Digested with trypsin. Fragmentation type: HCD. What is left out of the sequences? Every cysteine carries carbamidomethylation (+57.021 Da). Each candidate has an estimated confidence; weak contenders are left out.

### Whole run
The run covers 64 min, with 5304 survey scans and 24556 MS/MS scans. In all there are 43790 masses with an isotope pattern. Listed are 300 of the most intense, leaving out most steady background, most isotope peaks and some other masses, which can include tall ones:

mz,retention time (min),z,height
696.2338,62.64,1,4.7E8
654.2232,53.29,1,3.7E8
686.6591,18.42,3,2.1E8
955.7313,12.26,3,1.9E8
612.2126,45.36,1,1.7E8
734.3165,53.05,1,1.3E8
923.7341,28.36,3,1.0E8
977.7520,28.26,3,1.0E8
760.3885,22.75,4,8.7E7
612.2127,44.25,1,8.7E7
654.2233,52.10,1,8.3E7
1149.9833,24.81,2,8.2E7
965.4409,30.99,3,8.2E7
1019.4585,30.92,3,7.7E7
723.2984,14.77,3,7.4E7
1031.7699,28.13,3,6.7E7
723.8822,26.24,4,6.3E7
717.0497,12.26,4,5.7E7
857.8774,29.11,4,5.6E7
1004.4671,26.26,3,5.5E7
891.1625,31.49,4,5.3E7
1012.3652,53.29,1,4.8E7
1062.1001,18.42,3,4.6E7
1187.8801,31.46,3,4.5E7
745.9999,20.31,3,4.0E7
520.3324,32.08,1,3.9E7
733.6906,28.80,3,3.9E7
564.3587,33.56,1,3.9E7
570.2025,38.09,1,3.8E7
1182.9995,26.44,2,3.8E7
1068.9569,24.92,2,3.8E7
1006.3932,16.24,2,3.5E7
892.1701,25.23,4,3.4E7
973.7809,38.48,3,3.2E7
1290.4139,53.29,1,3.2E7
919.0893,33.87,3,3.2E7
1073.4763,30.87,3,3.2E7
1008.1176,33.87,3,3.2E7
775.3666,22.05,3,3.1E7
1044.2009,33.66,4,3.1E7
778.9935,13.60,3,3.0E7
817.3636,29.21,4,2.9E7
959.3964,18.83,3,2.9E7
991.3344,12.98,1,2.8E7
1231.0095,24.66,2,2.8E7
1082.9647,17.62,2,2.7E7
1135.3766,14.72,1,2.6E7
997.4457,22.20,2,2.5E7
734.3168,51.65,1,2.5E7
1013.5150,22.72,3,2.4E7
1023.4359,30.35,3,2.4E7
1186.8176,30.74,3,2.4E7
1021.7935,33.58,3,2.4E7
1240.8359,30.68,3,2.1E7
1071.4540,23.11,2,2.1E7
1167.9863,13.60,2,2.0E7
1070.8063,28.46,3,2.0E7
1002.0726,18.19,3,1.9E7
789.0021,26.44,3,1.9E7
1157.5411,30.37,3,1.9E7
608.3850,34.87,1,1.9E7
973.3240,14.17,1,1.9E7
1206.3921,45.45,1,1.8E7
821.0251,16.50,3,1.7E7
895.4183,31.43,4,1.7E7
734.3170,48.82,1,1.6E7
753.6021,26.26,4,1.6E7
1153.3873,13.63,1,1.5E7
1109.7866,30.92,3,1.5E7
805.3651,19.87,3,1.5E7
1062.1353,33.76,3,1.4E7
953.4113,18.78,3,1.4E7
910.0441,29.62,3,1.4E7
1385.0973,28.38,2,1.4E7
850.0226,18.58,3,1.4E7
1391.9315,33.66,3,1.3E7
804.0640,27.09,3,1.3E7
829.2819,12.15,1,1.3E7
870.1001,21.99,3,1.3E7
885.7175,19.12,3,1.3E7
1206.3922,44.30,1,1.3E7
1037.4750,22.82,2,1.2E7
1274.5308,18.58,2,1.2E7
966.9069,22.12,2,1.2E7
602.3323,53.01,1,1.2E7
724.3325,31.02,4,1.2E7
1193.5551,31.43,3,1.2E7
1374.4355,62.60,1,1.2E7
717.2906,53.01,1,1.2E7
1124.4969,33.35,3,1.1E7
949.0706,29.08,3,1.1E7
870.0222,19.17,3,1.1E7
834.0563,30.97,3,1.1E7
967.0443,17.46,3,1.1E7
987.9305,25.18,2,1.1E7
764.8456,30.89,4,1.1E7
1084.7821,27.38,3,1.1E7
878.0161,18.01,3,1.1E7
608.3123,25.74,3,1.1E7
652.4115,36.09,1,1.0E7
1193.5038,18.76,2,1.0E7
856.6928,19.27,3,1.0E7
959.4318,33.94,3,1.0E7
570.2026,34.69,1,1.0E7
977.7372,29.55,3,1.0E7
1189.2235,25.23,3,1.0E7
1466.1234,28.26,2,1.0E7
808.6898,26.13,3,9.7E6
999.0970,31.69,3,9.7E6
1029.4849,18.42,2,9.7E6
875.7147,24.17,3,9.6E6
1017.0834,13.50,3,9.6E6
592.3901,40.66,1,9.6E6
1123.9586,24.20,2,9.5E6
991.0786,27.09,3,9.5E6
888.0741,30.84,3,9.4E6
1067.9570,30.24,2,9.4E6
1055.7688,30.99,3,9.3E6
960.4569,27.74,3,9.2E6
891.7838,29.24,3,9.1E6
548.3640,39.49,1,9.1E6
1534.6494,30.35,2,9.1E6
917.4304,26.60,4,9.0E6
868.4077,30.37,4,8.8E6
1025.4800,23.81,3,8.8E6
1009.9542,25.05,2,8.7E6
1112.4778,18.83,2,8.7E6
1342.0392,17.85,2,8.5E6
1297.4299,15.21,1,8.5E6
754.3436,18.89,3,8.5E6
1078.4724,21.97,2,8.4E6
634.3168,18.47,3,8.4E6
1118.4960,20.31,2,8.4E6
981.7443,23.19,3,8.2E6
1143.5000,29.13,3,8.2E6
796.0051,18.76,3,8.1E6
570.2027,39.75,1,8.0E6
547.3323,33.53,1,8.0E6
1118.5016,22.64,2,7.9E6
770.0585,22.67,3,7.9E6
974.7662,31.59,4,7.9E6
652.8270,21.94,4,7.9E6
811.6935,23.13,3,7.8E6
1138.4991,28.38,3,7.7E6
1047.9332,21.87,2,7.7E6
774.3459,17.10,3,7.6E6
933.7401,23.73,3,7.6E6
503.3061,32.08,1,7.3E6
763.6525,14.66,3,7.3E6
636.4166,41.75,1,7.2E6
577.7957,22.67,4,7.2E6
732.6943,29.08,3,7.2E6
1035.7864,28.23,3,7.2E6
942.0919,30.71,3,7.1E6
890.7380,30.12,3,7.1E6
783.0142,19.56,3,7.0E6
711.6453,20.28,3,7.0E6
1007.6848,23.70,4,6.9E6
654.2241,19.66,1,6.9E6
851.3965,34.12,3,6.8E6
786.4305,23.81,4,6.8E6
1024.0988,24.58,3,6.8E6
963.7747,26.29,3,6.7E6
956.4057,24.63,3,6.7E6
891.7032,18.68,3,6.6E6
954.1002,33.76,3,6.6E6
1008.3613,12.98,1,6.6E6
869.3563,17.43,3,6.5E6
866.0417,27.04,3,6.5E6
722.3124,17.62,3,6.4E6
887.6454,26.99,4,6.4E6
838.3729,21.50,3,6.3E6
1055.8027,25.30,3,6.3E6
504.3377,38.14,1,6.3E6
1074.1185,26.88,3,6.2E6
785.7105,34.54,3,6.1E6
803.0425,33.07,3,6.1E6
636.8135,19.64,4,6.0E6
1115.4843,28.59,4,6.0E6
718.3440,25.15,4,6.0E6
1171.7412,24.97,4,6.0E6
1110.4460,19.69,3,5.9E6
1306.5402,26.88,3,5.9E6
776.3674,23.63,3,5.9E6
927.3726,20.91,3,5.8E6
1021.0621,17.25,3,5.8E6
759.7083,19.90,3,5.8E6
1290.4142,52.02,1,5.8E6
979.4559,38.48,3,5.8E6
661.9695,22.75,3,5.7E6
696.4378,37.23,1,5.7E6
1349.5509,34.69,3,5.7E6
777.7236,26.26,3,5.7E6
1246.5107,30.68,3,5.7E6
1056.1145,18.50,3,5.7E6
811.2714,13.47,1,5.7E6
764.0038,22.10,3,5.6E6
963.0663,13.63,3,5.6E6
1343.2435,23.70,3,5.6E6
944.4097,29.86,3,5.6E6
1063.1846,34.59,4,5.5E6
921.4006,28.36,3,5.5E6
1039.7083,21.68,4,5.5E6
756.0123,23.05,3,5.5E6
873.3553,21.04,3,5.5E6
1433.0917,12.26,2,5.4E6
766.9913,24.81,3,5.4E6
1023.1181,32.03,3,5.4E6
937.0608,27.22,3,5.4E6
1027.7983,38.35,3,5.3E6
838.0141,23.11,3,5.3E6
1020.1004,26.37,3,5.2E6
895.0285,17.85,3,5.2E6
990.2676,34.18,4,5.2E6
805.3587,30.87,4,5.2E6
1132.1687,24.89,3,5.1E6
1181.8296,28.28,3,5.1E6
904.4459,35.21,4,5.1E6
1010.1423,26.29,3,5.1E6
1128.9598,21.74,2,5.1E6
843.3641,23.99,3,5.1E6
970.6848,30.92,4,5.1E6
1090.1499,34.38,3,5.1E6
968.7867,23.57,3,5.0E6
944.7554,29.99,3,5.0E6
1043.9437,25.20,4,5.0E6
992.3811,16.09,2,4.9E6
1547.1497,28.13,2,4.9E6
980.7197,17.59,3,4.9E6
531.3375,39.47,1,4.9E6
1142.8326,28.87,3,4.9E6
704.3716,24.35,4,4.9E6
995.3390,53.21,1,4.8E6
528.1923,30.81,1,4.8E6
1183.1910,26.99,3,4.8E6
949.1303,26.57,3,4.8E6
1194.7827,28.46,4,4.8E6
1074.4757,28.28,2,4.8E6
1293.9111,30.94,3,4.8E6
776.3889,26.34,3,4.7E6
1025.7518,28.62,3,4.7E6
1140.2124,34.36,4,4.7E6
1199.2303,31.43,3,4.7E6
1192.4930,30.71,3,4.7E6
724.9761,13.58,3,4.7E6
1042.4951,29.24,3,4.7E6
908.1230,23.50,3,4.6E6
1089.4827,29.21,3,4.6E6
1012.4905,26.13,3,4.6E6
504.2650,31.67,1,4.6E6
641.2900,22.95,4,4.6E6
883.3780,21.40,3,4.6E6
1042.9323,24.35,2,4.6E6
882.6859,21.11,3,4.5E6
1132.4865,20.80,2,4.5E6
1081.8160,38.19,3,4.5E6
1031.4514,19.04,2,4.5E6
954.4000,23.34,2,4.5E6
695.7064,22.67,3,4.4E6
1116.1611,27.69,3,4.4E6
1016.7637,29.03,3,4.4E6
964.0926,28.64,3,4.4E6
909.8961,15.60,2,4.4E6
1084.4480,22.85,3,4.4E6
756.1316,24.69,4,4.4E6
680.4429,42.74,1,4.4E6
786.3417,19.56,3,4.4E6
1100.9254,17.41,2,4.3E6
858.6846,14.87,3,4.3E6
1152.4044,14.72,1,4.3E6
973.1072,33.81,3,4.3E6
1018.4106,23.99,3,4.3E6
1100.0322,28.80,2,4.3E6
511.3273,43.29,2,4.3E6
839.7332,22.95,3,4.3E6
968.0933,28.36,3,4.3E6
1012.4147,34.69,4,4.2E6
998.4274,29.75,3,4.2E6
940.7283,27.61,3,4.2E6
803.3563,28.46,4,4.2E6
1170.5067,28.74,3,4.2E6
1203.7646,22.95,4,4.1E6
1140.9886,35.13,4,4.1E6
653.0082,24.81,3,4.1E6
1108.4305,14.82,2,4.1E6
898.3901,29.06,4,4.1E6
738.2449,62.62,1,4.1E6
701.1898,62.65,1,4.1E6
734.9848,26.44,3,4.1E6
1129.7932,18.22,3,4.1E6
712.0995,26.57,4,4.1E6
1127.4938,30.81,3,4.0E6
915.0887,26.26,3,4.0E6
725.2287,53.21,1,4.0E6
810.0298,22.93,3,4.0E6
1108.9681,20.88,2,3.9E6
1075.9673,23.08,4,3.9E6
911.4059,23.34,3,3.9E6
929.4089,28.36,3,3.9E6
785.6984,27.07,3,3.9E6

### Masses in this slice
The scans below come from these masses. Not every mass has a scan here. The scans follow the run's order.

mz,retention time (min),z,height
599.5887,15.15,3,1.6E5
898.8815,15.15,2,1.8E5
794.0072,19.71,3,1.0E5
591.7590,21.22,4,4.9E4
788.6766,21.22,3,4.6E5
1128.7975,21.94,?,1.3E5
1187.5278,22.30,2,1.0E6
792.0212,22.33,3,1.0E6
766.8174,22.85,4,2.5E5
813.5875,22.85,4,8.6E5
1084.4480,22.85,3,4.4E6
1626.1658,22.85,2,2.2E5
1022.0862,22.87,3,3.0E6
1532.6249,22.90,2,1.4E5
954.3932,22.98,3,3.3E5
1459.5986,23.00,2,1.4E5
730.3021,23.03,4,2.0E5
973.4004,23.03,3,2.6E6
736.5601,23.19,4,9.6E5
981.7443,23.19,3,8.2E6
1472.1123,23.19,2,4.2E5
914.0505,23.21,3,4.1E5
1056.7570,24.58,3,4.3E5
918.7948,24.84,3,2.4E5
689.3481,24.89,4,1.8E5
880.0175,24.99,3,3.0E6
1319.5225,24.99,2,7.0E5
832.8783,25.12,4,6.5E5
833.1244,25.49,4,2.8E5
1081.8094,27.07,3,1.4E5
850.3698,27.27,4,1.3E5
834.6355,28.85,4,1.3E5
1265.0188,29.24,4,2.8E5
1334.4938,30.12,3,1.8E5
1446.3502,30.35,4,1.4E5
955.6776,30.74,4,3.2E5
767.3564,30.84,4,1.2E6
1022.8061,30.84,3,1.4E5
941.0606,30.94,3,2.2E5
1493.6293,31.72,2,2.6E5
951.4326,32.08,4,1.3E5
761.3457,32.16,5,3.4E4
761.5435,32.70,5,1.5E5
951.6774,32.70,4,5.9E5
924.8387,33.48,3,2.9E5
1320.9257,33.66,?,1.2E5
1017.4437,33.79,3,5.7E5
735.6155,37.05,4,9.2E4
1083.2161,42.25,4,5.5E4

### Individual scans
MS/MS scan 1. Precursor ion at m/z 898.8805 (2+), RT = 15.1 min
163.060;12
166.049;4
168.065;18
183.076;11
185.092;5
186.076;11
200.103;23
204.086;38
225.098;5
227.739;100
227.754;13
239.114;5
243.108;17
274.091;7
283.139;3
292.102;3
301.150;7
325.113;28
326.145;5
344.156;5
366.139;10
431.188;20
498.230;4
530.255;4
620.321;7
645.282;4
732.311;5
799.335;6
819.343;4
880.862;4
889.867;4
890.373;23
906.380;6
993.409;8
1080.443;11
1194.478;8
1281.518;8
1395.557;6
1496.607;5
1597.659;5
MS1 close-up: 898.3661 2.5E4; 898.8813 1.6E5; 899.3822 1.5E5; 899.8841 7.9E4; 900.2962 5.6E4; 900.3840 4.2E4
Likeliest peptide: AQTTNSNSSSSSDVSTHS
ID confidence: secure
Marked peaks:
183.076: b2-NH3
200.103: b2
225.098: y2-H2O
239.114: int(TH)
243.108: y2
283.139: b3-H2O
301.150: b3
326.145: y3-H2O
344.156: y3
431.188: y4
498.230: b5-H2O
530.255: y5
645.282: y6
732.311: y7
799.335: y16^2+
819.343: y8
889.867: parent-H2O^2+
890.373: parent-NH3^2+
906.380: y9
993.409: y10
1080.443: y11
1194.478: y12
1281.518: y13
1395.557: y14
1496.607: y15
1597.659: y16

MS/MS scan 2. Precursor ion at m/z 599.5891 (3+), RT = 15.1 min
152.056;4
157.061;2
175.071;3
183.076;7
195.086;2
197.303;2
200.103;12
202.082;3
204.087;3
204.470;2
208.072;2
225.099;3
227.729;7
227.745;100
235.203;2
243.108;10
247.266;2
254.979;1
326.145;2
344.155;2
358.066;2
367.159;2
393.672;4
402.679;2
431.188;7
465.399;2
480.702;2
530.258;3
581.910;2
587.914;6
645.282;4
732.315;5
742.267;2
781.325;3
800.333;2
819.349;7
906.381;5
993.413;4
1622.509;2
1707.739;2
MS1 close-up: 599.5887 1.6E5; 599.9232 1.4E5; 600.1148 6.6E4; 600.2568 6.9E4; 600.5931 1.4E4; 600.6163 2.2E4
Same neutral mass as scan 1, at another charge and at about the same time. The peaks in common include scan 1's y3, y4, y5, y6, y7, y8, y9 and y10.
Likeliest peptide: AQTTNSNSSSSSDVSTHS
ID confidence: secure
Marked peaks:
183.076: b2-NH3
200.103: b2
225.099: y2-H2O
243.108: y2
326.145: y3-H2O
344.155: y3
431.188: y4
530.258: y5
645.282: y6
732.315: y7
819.349: y8
906.381: y9
993.413: y10

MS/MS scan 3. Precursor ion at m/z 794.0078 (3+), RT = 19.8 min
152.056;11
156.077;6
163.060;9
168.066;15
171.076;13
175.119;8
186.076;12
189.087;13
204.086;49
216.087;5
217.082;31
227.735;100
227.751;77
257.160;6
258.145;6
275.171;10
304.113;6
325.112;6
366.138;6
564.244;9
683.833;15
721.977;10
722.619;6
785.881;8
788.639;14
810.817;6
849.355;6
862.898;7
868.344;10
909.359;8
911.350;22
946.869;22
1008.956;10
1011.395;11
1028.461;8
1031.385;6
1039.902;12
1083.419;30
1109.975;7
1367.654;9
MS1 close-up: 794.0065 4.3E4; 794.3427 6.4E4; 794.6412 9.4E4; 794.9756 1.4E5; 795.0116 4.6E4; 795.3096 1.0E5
Likeliest peptide: SEM[Oxidation]YENSEQQQAHAETPTQR
ID confidence: uncertain
Marked peaks:
175.119: y1
189.087: a2
217.082: b2
862.898: y15^2+
1008.956: y17^2+

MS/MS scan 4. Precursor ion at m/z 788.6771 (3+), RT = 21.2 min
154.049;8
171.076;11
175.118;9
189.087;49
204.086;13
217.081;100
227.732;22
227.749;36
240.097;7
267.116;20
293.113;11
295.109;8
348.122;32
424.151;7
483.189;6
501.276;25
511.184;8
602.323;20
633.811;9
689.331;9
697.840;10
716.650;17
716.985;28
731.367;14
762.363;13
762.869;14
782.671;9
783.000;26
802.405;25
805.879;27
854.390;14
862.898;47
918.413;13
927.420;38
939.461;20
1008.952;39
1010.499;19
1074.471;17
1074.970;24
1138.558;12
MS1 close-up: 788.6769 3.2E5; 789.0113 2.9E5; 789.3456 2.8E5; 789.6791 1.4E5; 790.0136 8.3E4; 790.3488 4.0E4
Likeliest peptide: SEMYENSEQQQAHAETPTQR
ID confidence: secure
Marked peaks:
175.118: y1
189.087: a2
217.081: b2
267.116: int(MY-CO)
293.113: int(YE)
295.109: int(MY)
348.122: b3
424.151: int(EMY)
483.189: a4
501.276: y4
511.184: b4
602.323: y5
633.811: y11^2+
689.331: y12-NH3^2+
697.840: y12^2+
716.650: y18^3+
716.985: y18^3+ isotope
731.367: y6
762.363: y13^2+
762.869: y13^2+ isotope
782.671: parent-H2O^3+
783.000: parent-NH3^3+
802.405: y7
805.879: y14^2+
854.390: y15-NH3^2+
862.898: y15^2+
918.413: y16-H2O^2+
927.420: y16^2+
939.461: y8
1008.952: y17^2+
1010.499: y9
1074.471: y18^2+
1074.970: y18^2+ isotope
1138.558: y10

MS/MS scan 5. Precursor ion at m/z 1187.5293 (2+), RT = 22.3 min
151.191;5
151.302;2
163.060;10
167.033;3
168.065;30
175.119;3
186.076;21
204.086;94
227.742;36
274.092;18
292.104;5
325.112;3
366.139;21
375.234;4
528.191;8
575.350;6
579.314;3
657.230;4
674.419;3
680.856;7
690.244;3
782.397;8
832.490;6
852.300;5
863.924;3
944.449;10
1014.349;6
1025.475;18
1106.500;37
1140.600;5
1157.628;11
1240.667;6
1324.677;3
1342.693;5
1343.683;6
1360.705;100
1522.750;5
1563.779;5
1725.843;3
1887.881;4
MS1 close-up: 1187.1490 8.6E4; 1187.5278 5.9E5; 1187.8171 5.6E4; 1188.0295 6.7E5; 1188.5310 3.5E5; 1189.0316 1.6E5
Likeliest peptide: NPNGTVTVISR with an N-glycan of about 1216 Da, composition not settled
ID confidence: probable
Marked peaks:
168.065: ox HexNAc-2H2O
175.119: y1
186.076: ox HexNAc-H2O
204.086: ox HexNAc
366.139: ox HexHexNAc
375.234: y3
528.191: ox Hex2HexNAc
575.350: y5
579.314: Y0^2+
674.419: y6
680.856: Y1^2+
782.397: Y2^2+
832.490: y8
944.449: Y4^2+
1025.475: Y5^2+
1157.628: Y0
1360.705: Y1
1563.779: Y2
1725.843: Y3
1887.881: Y4

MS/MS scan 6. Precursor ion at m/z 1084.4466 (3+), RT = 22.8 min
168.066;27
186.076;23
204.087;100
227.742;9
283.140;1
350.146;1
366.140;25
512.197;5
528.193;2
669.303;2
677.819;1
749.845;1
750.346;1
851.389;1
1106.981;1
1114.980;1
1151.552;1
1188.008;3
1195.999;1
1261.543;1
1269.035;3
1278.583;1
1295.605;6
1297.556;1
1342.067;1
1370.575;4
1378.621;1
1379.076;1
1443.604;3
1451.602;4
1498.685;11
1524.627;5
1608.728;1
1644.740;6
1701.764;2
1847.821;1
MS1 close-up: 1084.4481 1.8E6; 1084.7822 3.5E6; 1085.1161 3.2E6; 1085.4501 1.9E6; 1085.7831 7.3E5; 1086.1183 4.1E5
Likeliest peptide: no reliable match

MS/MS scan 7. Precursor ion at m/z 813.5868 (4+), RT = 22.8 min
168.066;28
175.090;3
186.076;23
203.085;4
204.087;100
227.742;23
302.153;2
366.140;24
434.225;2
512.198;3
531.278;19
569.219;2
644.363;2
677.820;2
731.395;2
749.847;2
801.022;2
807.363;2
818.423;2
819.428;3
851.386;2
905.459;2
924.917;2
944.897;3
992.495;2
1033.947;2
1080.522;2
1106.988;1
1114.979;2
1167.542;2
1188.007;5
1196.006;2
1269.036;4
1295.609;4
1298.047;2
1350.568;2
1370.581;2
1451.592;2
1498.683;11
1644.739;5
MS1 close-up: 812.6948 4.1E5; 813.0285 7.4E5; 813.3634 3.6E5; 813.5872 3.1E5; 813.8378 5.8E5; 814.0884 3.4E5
Likeliest peptide: not identified

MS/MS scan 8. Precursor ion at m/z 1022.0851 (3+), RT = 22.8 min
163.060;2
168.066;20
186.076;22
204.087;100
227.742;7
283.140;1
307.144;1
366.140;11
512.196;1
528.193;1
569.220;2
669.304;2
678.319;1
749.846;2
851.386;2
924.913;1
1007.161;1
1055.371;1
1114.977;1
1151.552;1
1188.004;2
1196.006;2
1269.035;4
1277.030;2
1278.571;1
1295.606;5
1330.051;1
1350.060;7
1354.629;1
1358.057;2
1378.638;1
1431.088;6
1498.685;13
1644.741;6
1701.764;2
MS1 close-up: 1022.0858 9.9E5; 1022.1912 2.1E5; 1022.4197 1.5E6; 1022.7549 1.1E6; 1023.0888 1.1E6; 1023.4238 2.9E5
Likeliest peptide: GSPGQTVN[Glycan:HexNAc4Hex5Fuc1]FTCK
ID confidence: probable
Marked peaks:
168.066: ox HexNAc-2H2O
186.076: ox HexNAc-H2O
204.087: ox HexNAc
283.140: int(PGQ)
307.144: y2
366.140: ox HexHexNAc
512.196: ox HexHexNAcFuc
528.193: ox Hex2HexNAc
669.304: y5
749.846: Y1^2+
851.386: Y2^2+
1151.552: y10
1295.606: Y0
1498.685: Y1
1644.741: Y1+Fuc
1701.764: Y2

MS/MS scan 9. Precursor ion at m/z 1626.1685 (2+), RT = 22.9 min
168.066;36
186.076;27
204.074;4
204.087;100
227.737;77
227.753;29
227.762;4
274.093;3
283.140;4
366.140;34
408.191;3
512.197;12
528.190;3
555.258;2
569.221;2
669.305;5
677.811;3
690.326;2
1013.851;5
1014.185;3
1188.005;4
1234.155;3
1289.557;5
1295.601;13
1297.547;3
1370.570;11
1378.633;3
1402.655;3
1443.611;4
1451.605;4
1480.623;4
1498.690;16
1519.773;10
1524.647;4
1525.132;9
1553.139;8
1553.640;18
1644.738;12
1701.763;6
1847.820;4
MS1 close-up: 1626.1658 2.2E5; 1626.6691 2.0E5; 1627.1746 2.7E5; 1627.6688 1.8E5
Likeliest peptide: GSPGQTVNFTCK with an N-glycan of about 1956 Da, composition not settled
ID confidence: probable
Marked peaks:
168.066: ox HexNAc-2H2O
186.076: ox HexNAc-H2O
204.087: ox HexNAc
283.140: int(PGQ)
366.140: ox HexHexNAc
408.191: y3
512.197: ox HexHexNAcFuc
528.190: ox Hex2HexNAc
555.258: y4
669.305: y5
1295.601: Y0
1498.690: Y1
1644.738: Y1+Fuc
1701.763: Y2
1847.820: Y2+Fuc

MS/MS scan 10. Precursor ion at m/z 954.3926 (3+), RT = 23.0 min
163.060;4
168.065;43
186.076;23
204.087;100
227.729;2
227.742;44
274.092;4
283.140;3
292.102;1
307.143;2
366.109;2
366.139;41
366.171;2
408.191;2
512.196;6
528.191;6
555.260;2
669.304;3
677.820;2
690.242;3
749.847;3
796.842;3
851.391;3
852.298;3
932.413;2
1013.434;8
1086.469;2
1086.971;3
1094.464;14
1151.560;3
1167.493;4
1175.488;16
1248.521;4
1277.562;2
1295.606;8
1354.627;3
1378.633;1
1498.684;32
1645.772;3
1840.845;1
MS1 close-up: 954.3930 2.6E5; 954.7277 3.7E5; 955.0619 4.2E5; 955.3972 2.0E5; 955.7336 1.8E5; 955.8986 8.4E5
Likeliest peptide: GSPGQTVNFTCK carrying about 1566 Da of N-glycan of unsettled composition
ID confidence: probable
Marked peaks:
168.065: ox HexNAc-2H2O
186.076: ox HexNAc-H2O
204.087: ox HexNAc
283.140: int(PGQ)
307.143: y2
366.139: ox HexHexNAc
408.191: y3
512.196: ox HexHexNAcFuc
528.191: ox Hex2HexNAc
555.260: y4
669.304: y5
749.847: Y1^2+
851.391: Y2^2+
932.413: Y3^2+
1013.434: Y4^2+
1094.464: Y5^2+
1151.560: y10
1295.606: Y0
1498.684: Y1

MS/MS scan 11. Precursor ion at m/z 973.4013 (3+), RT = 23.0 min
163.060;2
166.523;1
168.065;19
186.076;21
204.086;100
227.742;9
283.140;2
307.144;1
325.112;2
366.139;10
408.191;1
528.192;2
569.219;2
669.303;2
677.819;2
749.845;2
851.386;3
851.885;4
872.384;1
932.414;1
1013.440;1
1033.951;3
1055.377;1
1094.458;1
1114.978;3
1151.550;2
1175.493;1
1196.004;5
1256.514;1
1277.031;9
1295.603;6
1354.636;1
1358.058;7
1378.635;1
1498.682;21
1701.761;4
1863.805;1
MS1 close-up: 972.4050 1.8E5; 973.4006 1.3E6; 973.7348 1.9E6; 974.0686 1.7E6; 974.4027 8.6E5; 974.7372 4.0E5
Likeliest peptide: GSPGQTVN[Glycan:HexNAc4Hex5]FTCK
ID confidence: probable
Marked peaks:
168.065: ox HexNAc-2H2O
186.076: ox HexNAc-H2O
204.086: ox HexNAc
283.140: int(PGQ)
307.144: y2
366.139: ox HexHexNAc
408.191: y3
528.192: ox Hex2HexNAc
669.303: y5
749.845: Y1^2+
851.386: Y2^2+
851.885: Y2^2+ isotope
932.414: Y3^2+
1013.440: Y4^2+
1094.458: Y5^2+
1151.550: y10
1295.603: Y0
1498.682: Y1
1701.761: Y2
1863.805: Y3

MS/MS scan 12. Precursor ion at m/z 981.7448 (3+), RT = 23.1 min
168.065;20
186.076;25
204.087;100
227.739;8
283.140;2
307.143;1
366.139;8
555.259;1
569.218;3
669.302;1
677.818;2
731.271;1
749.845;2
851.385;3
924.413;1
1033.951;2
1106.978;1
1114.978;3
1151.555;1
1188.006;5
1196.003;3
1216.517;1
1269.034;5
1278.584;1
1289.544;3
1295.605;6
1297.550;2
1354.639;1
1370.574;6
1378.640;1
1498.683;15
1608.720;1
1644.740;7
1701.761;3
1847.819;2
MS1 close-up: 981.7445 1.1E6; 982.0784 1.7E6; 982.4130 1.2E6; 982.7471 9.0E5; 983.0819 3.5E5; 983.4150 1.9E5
Likeliest peptide: GSPGQTVN[Glycan:HexNAc5Hex3Fuc1]FTCK
ID confidence: probable
Marked peaks:
168.065: ox HexNAc-2H2O
186.076: ox HexNAc-H2O
204.087: ox HexNAc
283.140: int(PGQ)
307.143: y2
366.139: ox HexHexNAc
555.259: y4
669.302: y5
749.845: Y1^2+
851.385: Y2^2+
924.413: Y2+Fuc^2+
1151.555: y10
1295.605: Y0
1498.683: Y1
1644.740: Y1+Fuc
1701.761: Y2
1847.819: Y2+Fuc

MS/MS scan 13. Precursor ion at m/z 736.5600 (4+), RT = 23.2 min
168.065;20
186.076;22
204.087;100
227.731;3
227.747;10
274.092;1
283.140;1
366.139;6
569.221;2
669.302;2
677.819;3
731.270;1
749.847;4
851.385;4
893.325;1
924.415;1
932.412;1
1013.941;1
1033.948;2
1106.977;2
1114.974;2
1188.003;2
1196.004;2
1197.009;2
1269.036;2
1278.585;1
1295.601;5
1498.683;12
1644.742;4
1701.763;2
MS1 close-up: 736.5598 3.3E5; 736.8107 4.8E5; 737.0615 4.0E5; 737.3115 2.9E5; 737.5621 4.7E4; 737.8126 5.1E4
Likeliest peptide: no peptide assigned

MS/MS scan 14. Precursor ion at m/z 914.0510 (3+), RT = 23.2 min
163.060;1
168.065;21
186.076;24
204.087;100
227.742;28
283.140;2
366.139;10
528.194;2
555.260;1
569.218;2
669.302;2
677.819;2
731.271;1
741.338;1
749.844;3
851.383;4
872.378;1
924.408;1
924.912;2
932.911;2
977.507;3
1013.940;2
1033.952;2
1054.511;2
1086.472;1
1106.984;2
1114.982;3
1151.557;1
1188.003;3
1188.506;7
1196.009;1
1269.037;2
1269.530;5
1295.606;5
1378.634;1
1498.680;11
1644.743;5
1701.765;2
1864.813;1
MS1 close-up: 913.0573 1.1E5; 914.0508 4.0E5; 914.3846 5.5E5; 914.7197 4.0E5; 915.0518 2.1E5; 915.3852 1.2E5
Likeliest peptide: GSPGQTVN[Glycan:HexNAc4Hex3Fuc1]FTCK
ID confidence: probable
Marked peaks:
168.065: ox HexNAc-2H2O
186.076: ox HexNAc-H2O
204.087: ox HexNAc
283.140: int(PGQ)
366.139: ox HexHexNAc
528.194: ox Hex2HexNAc
555.260: y4
669.302: y5
741.338: b8
749.844: Y1^2+
851.383: Y2^2+
924.408: Y2+Fuc^2+
924.912: Y2+Fuc^2+ isotope
1054.511: y9
1151.557: y10
1295.606: Y0
1498.680: Y1
1644.743: Y1+Fuc
1701.765: Y2

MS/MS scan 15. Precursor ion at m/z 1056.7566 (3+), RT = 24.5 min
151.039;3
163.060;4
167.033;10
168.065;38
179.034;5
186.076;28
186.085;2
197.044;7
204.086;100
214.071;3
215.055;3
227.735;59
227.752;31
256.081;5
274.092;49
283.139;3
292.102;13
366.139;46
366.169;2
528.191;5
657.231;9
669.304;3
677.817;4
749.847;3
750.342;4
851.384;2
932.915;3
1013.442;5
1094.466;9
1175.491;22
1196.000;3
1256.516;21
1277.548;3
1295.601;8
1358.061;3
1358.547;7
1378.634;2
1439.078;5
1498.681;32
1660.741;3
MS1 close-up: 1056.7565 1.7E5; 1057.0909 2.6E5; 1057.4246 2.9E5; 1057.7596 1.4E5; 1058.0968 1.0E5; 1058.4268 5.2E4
Likeliest peptide: no confident match

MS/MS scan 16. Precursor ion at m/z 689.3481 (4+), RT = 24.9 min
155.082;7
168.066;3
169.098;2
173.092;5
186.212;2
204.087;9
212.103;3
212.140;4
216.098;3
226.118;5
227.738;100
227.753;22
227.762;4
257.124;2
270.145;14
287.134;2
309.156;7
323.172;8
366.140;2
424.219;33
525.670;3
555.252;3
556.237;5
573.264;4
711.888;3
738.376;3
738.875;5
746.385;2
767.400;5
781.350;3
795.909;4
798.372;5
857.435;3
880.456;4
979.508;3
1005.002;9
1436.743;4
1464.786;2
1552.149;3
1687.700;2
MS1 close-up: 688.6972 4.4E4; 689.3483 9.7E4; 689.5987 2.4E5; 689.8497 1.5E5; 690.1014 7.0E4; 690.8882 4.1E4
Likeliest peptide: QTSQQPAGPPAQQRPPPQGGPPQPGPGP
ID confidence: probable
Marked peaks:
155.082: y2-H2O
173.092: y2
212.103: b2-H2O
226.118: int(PAG)
270.145: y3
309.156: y4-H2O
323.172: int(PPQ)
424.219: y5
555.252: b5-H2O
556.237: b5-NH3
573.264: b5
738.376: b14^2+
738.875: b14^2+ isotope
746.385: y8
781.350: b8-NH3
798.372: b8
1005.002: b20^2+

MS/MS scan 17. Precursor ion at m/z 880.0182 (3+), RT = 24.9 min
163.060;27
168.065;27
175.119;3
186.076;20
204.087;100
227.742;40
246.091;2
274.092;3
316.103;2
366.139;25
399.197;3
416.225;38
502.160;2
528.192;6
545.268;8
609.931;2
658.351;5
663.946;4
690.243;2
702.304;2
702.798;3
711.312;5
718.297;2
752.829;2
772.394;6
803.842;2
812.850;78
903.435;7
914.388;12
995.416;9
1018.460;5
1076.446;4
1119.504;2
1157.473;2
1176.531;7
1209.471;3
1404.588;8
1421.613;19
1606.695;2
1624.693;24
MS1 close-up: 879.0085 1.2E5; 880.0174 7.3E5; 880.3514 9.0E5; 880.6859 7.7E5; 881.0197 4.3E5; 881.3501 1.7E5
Likeliest peptide: MN[Glycan:HexNAc2Hex5]GTDMNLEPGSR
ID confidence: probable
Marked peaks:
168.065: ox HexNAc-2H2O
175.119: y1
186.076: ox HexNAc-H2O
204.087: ox HexNAc
246.091: b2
366.139: ox HexHexNAc
399.197: y4-NH3
416.225: y4
502.160: b5-NH3
528.192: ox Hex2HexNAc
545.268: y5
609.931: Y2^3+
658.351: y6
663.946: Y3^3+
711.312: Y0^2+
772.394: y7
812.850: Y1^2+
903.435: y8
914.388: Y2^2+
995.416: Y3^2+
1018.460: y9
1076.446: Y4^2+
1119.504: y10
1157.473: Y5^2+
1176.531: y11
1421.613: Y0
1624.693: Y1

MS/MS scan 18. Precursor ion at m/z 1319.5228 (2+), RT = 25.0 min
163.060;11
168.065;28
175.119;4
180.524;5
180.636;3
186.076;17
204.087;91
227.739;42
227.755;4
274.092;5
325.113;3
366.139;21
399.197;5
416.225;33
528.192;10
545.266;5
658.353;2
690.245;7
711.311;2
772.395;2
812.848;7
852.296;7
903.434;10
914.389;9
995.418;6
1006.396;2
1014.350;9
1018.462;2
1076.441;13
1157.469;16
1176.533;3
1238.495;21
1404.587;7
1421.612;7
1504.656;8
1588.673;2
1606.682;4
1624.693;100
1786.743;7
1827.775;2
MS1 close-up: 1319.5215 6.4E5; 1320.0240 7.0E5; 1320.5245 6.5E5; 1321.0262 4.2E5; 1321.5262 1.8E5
Likeliest peptide: MNGTDMNLEPGSR with an N-glycan of about 1216 Da, composition not settled
ID confidence: probable
Marked peaks:
168.065: ox HexNAc-2H2O
175.119: y1
186.076: ox HexNAc-H2O
204.087: ox HexNAc
366.139: ox HexHexNAc
399.197: y4-NH3
416.225: y4
528.192: ox Hex2HexNAc
545.266: y5
658.353: y6
711.311: Y0^2+
772.395: y7
812.848: Y1^2+
903.434: y8
914.389: Y2^2+
995.418: Y3^2+
1006.396: b9
1018.462: y9
1076.441: Y4^2+
1157.469: Y5^2+
1176.533: y11
1421.612: Y0
1624.693: Y1
1827.775: Y2

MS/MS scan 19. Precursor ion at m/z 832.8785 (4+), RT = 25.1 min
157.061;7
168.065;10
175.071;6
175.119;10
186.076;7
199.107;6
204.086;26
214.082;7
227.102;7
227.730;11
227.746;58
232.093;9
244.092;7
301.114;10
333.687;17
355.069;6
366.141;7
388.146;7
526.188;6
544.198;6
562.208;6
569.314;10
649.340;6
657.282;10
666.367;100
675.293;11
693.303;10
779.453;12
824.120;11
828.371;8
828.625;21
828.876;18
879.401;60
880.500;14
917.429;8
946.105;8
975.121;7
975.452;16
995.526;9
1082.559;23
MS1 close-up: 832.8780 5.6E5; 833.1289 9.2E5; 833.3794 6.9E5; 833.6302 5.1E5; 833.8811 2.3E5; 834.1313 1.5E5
Likeliest peptide: SGSSSSSIPESQSNHSNQSDSGVSDTLPSGHIR
ID confidence: probable
Marked peaks:
157.061: int(SS-H2O)
175.071: int(SS)
175.119: y1
199.107: int(PE-CO)
214.082: b3-H2O
227.102: int(PE)
232.093: b3
301.114: b4-H2O
333.687: y6^2+
388.146: b5-H2O
562.208: b7-H2O
569.314: y5
649.340: y6-NH3
666.367: y6
675.293: b8-H2O
693.303: b8
779.453: y7
828.371: parent-H2O^4+
828.625: parent-NH3^4+
828.876: parent-NH3^4+ isotope
879.401: y25^3+
880.500: y8
946.105: y27^3+
975.121: y28^3+
975.452: y28^3+ isotope
995.526: y9
1082.559: y10

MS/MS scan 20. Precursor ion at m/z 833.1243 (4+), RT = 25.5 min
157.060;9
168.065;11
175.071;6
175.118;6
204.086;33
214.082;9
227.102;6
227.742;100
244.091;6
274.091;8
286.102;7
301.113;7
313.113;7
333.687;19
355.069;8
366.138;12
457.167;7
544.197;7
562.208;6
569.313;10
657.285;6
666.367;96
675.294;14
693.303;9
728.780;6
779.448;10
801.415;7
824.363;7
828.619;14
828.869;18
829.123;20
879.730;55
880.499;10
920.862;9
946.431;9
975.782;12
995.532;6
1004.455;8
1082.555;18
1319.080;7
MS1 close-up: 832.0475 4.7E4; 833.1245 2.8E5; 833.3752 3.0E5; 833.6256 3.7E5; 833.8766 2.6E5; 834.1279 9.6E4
Likeliest peptide: SGSSSSSIPESQSN[Deamidated]HSNQSDSGVSDTLPSGHIR
ID confidence: uncertain
Other possibilities: SGSSSSSIPESQSNHSN[Deamidated]QSDSGVSDTLPSGHIR - uncertain
Marked peaks for the leading candidate:
157.060: int(SS-H2O)
175.071: int(SS)
175.118: y1
214.082: b3-H2O
227.102: int(PE)
301.113: b4-H2O
333.687: y6^2+
562.208: b7-H2O
569.313: y5
666.367: y6
675.294: b8-H2O
693.303: b8
779.448: y7
828.619: parent-H2O^4+
828.869: parent-NH3^4+
829.123: parent-NH3^4+ isotope
879.730: y25^3+
880.499: y8
946.431: y27^3+
995.532: y9
1004.455: y29^3+
1082.555: y10
1319.080: y25^2+

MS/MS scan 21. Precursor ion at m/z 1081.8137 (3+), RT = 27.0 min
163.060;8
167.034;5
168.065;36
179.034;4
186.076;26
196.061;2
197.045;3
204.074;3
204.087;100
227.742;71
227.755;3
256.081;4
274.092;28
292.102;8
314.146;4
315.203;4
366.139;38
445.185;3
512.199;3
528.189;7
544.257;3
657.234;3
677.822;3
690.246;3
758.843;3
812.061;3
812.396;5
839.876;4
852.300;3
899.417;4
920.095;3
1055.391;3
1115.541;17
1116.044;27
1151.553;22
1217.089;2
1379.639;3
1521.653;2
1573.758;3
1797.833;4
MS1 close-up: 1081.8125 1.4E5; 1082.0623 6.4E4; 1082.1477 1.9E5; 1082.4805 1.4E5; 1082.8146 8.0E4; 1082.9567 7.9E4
Likeliest peptide: ANQMVIPHNTTFQTEPAK carrying about 1216 Da of N-glycan of unsettled composition
ID confidence: probable
Marked peaks:
168.065: ox HexNAc-2H2O
186.076: ox HexNAc-H2O
204.087: ox HexNAc
314.146: b3
315.203: y3
366.139: ox HexHexNAc
445.185: b4
528.189: ox Hex2HexNAc
544.257: b5
1115.541: Y1^2+
1116.044: Y1^2+ isotope
1217.089: Y2^2+

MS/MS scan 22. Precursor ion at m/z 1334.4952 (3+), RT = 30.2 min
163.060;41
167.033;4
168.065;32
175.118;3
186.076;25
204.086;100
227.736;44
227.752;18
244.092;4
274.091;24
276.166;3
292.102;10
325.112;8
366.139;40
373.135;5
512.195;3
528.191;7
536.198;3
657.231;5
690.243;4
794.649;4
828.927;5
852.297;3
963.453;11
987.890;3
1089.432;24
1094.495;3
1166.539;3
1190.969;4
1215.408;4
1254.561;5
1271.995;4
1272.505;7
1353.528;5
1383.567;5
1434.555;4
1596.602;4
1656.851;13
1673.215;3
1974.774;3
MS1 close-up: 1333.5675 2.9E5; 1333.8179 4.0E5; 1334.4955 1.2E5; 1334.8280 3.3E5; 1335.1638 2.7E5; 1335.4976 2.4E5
Likeliest peptide: DQEYCVCEMPCNLTR plus an N-glycan near 2027 Da; its composition is open
ID confidence: probable
Marked peaks:
168.065: ox HexNAc-2H2O
175.118: y1
186.076: ox HexNAc-H2O
204.086: ox HexNAc
244.092: b2
276.166: y2
366.139: ox HexHexNAc
373.135: b3
528.191: ox Hex2HexNAc
536.198: b4
987.890: Y0^2+
1089.432: Y1^2+
1190.969: Y2^2+
1215.408: b9
1271.995: Y3^2+
1272.505: Y3^2+ isotope
1974.774: Y0

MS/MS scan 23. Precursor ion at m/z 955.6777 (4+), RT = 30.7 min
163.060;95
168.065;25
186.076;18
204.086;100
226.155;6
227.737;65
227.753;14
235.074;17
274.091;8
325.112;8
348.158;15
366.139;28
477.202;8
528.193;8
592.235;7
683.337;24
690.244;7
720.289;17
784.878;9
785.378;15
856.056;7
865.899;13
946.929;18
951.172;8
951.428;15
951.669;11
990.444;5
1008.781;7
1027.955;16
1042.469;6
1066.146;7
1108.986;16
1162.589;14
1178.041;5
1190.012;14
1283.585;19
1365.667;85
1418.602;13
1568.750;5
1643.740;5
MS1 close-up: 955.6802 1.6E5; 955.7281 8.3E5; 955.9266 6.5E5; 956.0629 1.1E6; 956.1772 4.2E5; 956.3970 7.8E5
Likeliest peptide: M[Oxidation]SLEFATGDGTQPN[Deamidated]GGLSHTGTPKPAGVQMDQPCCR
ID confidence: uncertain
Marked peaks:
235.074: b2
348.158: b3
477.202: b4
592.235: y4
720.289: y5
785.378: y22^3+
856.056: y24^3+
951.172: parent-H2O^4+
951.428: y27^3+
1008.781: y29^3+
1042.469: y30^3+
1066.146: y31^3+
1283.585: y24^2+
1418.602: y12
1643.740: y14

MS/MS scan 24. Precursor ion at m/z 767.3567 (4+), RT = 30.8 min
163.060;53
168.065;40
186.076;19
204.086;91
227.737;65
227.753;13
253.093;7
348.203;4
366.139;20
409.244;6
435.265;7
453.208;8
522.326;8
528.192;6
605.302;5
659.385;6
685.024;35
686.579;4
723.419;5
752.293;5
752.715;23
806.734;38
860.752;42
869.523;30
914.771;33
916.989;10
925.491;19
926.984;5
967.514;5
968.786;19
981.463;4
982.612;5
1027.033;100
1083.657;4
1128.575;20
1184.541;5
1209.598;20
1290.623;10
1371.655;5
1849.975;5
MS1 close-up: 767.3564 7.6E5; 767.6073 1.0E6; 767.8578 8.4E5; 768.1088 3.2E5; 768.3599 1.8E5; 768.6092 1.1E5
Likeliest peptide: LSHDAN[Glycan:HexNAc2Hex5]ETLPLHLYVK
ID confidence: probable
Marked peaks:
168.065: ox HexNAc-2H2O
186.076: ox HexNAc-H2O
204.086: ox HexNAc
253.093: int(HD)
348.203: int(PLH)
366.139: ox HexHexNAc
409.244: y3
435.265: y7^2+
453.208: b4
522.326: y4
528.192: ox Hex2HexNAc
605.302: Y3^4+
659.385: y5
685.024: Y1^3+
723.419: int(PLHLYV)
752.715: Y2^3+
806.734: Y3^3+
860.752: Y4^3+
869.523: y7
914.771: Y5^3+
925.491: Y0^2+
981.463: b9
982.612: y8
1027.033: Y1^2+
1083.657: y9
1128.575: Y2^2+
1209.598: Y3^2+
1290.623: Y4^2+
1371.655: Y5^2+
1849.975: Y0

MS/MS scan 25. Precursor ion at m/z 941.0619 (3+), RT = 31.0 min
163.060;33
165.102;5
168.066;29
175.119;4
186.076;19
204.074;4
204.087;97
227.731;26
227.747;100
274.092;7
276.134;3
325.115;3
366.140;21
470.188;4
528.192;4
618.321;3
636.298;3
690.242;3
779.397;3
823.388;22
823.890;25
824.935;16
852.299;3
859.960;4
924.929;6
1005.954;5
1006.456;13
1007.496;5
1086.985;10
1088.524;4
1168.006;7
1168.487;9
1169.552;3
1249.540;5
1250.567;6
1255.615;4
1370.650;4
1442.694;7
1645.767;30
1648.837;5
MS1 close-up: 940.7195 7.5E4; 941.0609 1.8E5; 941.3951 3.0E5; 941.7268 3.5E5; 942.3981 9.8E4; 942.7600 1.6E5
Likeliest peptide: FQDSSVFNETLR plus an N-glycan near 1378 Da; its composition is open
ID confidence: probable
Marked peaks:
168.066: ox HexNAc-2H2O
175.119: y1
186.076: ox HexNAc-H2O
204.087: ox HexNAc
276.134: b2
366.140: ox HexHexNAc
528.192: ox Hex2HexNAc
779.397: y6
823.388: Y1^2+
823.890: Y1^2+ isotope
924.929: Y2^2+
1005.954: Y3^2+
1086.985: Y4^2+
1168.006: Y5^2+
1250.567: b11-H2O
1442.694: Y0
1645.767: Y1

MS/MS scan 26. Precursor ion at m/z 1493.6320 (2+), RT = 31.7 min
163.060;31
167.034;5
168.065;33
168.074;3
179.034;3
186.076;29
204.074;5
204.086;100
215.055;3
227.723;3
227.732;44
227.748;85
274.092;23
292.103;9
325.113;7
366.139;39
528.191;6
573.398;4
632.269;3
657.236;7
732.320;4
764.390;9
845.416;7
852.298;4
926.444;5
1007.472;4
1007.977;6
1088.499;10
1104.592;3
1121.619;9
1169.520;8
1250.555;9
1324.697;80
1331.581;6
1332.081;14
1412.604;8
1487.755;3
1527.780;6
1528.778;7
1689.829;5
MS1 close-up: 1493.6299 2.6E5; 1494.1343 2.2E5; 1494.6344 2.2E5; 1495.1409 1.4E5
Likeliest peptide: none found

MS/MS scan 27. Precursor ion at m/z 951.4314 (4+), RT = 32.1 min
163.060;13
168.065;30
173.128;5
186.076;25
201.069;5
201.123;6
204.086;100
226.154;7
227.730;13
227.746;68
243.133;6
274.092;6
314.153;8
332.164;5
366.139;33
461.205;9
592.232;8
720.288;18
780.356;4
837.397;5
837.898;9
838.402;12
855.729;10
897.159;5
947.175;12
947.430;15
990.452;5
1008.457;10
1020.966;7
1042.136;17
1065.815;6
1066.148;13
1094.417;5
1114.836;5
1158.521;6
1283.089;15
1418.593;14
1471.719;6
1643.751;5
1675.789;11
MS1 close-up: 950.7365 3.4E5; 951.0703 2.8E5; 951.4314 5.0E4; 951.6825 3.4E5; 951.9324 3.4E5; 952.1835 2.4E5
Likeliest peptide: MSLEFATGDGTQPNGGLSHTGTPKPAGVQMDQPCCR
ID confidence: probable
Marked peaks:
201.069: b2-H2O
314.153: b3-H2O
332.164: b3
461.205: b4
592.232: y4
720.288: y5
780.356: b7
855.729: y24^3+
947.175: parent-NH3^4+
947.430: parent-NH3^4+ isotope
1008.457: y29^3+
1042.136: y30^3+
1065.815: y31^3+
1066.148: y31^3+ isotope
1094.417: y8
1114.836: y32^3+
1283.089: y24^2+
1418.593: y12
1643.751: y14

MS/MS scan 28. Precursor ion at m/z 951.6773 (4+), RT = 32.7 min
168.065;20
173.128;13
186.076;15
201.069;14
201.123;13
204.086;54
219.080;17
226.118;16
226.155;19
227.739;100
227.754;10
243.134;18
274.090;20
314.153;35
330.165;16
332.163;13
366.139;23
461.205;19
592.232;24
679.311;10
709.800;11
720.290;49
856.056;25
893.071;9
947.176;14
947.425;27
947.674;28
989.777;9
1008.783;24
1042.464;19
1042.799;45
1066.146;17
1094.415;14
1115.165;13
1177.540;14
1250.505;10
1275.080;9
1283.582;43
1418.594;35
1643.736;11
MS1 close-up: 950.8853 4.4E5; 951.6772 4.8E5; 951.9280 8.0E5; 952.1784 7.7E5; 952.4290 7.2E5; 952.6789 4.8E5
Relative to scan 27, this peptide measures about 0.98 Da heavier. Recurring here: that scan's b3, b4, y4, y5, y8, y12 and y14. Shifted by that mass, divided by the ion's charge: that scan's y24^2+ to 1283.582, y24^3+ to 856.056, y29^3+ to 1008.783, y30^3+ to 1042.464, y31^3+ to 1066.146.
Likeliest peptide: MSLEFATGDGTQPN[Deamidated]GGLSHTGTPKPAGVQMDQPCCR
ID confidence: probable
Marked peaks:
173.128: int(SL-CO)
201.069: b2-H2O
201.123: int(SL)
219.080: b2
226.118: int(QP)
226.155: int(PK)
243.134: int(LE)
314.153: b3-H2O
330.165: int(SLE)
332.163: b3
461.205: b4
592.232: y4
679.311: b6
709.800: y12^2+
720.290: y5
856.056: y24^3+
947.176: parent-H2O^4+
947.425: parent-NH3^4+
947.674: parent-NH3^4+ isotope
989.777: y28^3+
1008.783: y29^3+
1042.464: y30^3+
1042.799: y30^3+ isotope
1066.146: y31^3+
1094.415: y8
1115.165: y32^3+
1177.540: y22^2+
1250.505: y10
1283.582: y24^2+
1418.594: y12
1643.736: y14

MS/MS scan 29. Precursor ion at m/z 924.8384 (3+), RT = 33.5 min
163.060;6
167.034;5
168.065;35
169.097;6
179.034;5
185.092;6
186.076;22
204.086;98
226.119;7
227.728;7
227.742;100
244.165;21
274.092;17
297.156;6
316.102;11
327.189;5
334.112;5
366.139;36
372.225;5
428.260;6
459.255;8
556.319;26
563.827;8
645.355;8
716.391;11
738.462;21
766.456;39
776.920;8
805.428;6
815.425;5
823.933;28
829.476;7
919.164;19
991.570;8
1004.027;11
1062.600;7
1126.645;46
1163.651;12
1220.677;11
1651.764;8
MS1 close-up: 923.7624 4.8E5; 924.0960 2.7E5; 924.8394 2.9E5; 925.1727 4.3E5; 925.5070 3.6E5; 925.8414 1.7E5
Likeliest peptide: RATVQPLPQATGPSNQPSLLASVSQPK
ID confidence: secure
Marked peaks:
185.092: int(PS)
226.119: int(QP)
244.165: y2
297.156: int(PQA)
327.189: b6^2+
372.225: y3
428.260: b4
459.255: y4
556.319: b5
563.827: y11^2+
645.355: y6
716.391: y7
738.462: a7
766.456: b7
776.920: y15^2+
805.428: y16^2+
815.425: b16-NH3^2+
823.933: b16^2+
829.476: y8
919.164: parent-NH3^3+
991.570: b9
1004.027: y20^2+
1062.600: b10
1126.645: y11
1163.651: b11
1220.677: b12

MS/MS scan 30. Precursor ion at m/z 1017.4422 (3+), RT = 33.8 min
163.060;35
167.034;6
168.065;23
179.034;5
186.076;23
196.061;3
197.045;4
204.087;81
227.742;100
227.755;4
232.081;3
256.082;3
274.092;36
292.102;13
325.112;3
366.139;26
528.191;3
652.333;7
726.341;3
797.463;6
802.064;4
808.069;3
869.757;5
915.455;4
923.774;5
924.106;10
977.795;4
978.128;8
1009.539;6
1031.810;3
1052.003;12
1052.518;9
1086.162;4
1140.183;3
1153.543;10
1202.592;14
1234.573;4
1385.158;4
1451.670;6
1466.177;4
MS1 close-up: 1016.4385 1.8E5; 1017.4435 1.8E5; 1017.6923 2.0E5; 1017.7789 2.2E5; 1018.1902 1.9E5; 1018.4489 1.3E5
Likeliest peptide: unknown

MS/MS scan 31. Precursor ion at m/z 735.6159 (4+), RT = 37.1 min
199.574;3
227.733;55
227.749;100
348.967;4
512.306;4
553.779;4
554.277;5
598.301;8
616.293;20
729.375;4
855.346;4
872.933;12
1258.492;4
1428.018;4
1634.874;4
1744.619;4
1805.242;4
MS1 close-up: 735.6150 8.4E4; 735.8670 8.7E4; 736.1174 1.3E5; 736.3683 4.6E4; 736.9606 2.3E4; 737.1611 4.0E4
Likeliest peptide: SPQAQDTPVSIAGGQTGCTIQLLPEQDK
ID confidence: uncertain
Marked peaks:
616.293: y5
729.375: y6
872.933: y16^2+

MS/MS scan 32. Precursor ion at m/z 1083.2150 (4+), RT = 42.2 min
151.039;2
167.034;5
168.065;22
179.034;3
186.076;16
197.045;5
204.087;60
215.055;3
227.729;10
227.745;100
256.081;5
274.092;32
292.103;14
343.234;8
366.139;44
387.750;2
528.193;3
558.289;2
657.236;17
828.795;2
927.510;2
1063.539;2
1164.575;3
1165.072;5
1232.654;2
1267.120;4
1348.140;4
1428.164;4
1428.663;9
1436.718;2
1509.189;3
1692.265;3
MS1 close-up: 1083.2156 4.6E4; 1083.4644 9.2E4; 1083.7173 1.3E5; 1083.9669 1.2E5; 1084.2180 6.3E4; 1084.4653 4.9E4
Likeliest peptide: LTN[Glycan:HexNAc4Hex5NeuAc2]QTMGFSFAVEQDIPVK
ID confidence: probable
Marked peaks:
168.065: ox HexNAc-2H2O
186.076: ox HexNAc-H2O
204.087: ox HexNAc
274.092: ox NeuAc-H2O
292.103: ox NeuAc
343.234: y3
366.139: ox HexHexNAc
528.193: ox Hex2HexNAc
558.289: b5
657.236: ox HexHexNAcNeuAc
927.510: y8
1164.575: Y1^2+
1165.072: Y1^2+ isotope
1232.654: y11
1428.164: Y4^2+
1428.663: Y4^2+ isotope
1436.718: y13
1509.189: Y5^2+

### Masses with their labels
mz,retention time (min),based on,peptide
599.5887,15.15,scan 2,AQTTNSNSSSSSDVSTHS
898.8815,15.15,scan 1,AQTTNSNSSSSSDVSTHS
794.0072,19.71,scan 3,SEM[Oxidation]YENSEQQQAHAETPTQR (uncertain)
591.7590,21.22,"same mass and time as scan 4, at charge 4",SEMYENSEQQQAHAETPTQR
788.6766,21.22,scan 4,SEMYENSEQQQAHAETPTQR
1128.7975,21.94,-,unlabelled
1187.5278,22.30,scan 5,NPNGTVTVISR carrying about 1216 Da of N-glycan of unsettled composition
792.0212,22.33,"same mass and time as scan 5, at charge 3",NPNGTVTVISR plus an N-glycan near 1216 Da; its composition is open
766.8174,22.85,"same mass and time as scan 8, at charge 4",GSPGQTVN[Glycan:HexNAc4Hex5Fuc1]FTCK
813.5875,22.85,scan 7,unlabelled
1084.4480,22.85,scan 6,unlabelled
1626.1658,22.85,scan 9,GSPGQTVNFTCK plus an N-glycan near 1956 Da; its composition is open
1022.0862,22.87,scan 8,GSPGQTVN[Glycan:HexNAc4Hex5Fuc1]FTCK
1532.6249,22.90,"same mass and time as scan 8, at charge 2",GSPGQTVN[Glycan:HexNAc4Hex5Fuc1]FTCK
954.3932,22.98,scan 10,"GSPGQTVNFTCK, glycosylated (about 1566 Da of glycan, composition uncertain)"
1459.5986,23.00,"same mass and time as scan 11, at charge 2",GSPGQTVN[Glycan:HexNAc4Hex5]FTCK
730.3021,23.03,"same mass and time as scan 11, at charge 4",GSPGQTVN[Glycan:HexNAc4Hex5]FTCK
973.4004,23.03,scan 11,GSPGQTVN[Glycan:HexNAc4Hex5]FTCK
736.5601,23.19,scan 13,unlabelled
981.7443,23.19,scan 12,GSPGQTVN[Glycan:HexNAc5Hex3Fuc1]FTCK
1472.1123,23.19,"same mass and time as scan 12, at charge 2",GSPGQTVN[Glycan:HexNAc5Hex3Fuc1]FTCK
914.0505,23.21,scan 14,GSPGQTVN[Glycan:HexNAc4Hex3Fuc1]FTCK
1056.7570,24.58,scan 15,unlabelled
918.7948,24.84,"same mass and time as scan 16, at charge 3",QTSQQPAGPPAQQRPPPQGGPPQPGPGP
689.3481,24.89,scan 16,QTSQQPAGPPAQQRPPPQGGPPQPGPGP
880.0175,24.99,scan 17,MN[Glycan:HexNAc2Hex5]GTDMNLEPGSR
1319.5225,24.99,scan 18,MNGTDMNLEPGSR carrying about 1216 Da of N-glycan of unsettled composition
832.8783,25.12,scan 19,SGSSSSSIPESQSNHSNQSDSGVSDTLPSGHIR
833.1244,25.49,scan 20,SGSSSSSIPESQSN[Deamidated]HSNQSDSGVSDTLPSGHIR (only a guess)
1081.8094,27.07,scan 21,"ANQMVIPHNTTFQTEPAK with an N-glycan of about 1216 Da, composition not settled"
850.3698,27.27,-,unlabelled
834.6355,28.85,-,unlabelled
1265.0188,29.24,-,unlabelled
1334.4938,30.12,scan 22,DQEYCVCEMPCNLTR plus an N-glycan near 2027 Da; its composition is open
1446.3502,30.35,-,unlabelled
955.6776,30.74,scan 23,M[Oxidation]SLEFATGDGTQPN[Deamidated]GGLSHTGTPKPAGVQMDQPCCR (only a guess)
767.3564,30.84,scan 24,LSHDAN[Glycan:HexNAc2Hex5]ETLPLHLYVK
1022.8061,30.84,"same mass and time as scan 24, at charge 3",LSHDAN[Glycan:HexNAc2Hex5]ETLPLHLYVK
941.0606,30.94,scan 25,"FQDSSVFNETLR with an N-glycan of about 1378 Da, composition not settled"
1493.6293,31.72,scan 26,unlabelled
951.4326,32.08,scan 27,MSLEFATGDGTQPNGGLSHTGTPKPAGVQMDQPCCR
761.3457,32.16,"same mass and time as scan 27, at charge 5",MSLEFATGDGTQPNGGLSHTGTPKPAGVQMDQPCCR
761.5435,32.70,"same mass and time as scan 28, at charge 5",MSLEFATGDGTQPN[Deamidated]GGLSHTGTPKPAGVQMDQPCCR
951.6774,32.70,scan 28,MSLEFATGDGTQPN[Deamidated]GGLSHTGTPKPAGVQMDQPCCR
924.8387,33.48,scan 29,RATVQPLPQATGPSNQPSLLASVSQPK
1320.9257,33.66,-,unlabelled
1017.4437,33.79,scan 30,unlabelled
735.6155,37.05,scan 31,SPQAQDTPVSIAGGQTGCTIQLLPEQDK (uncertain)
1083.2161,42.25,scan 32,LTN[Glycan:HexNAc4Hex5NeuAc2]QTMGFSFAVEQDIPVK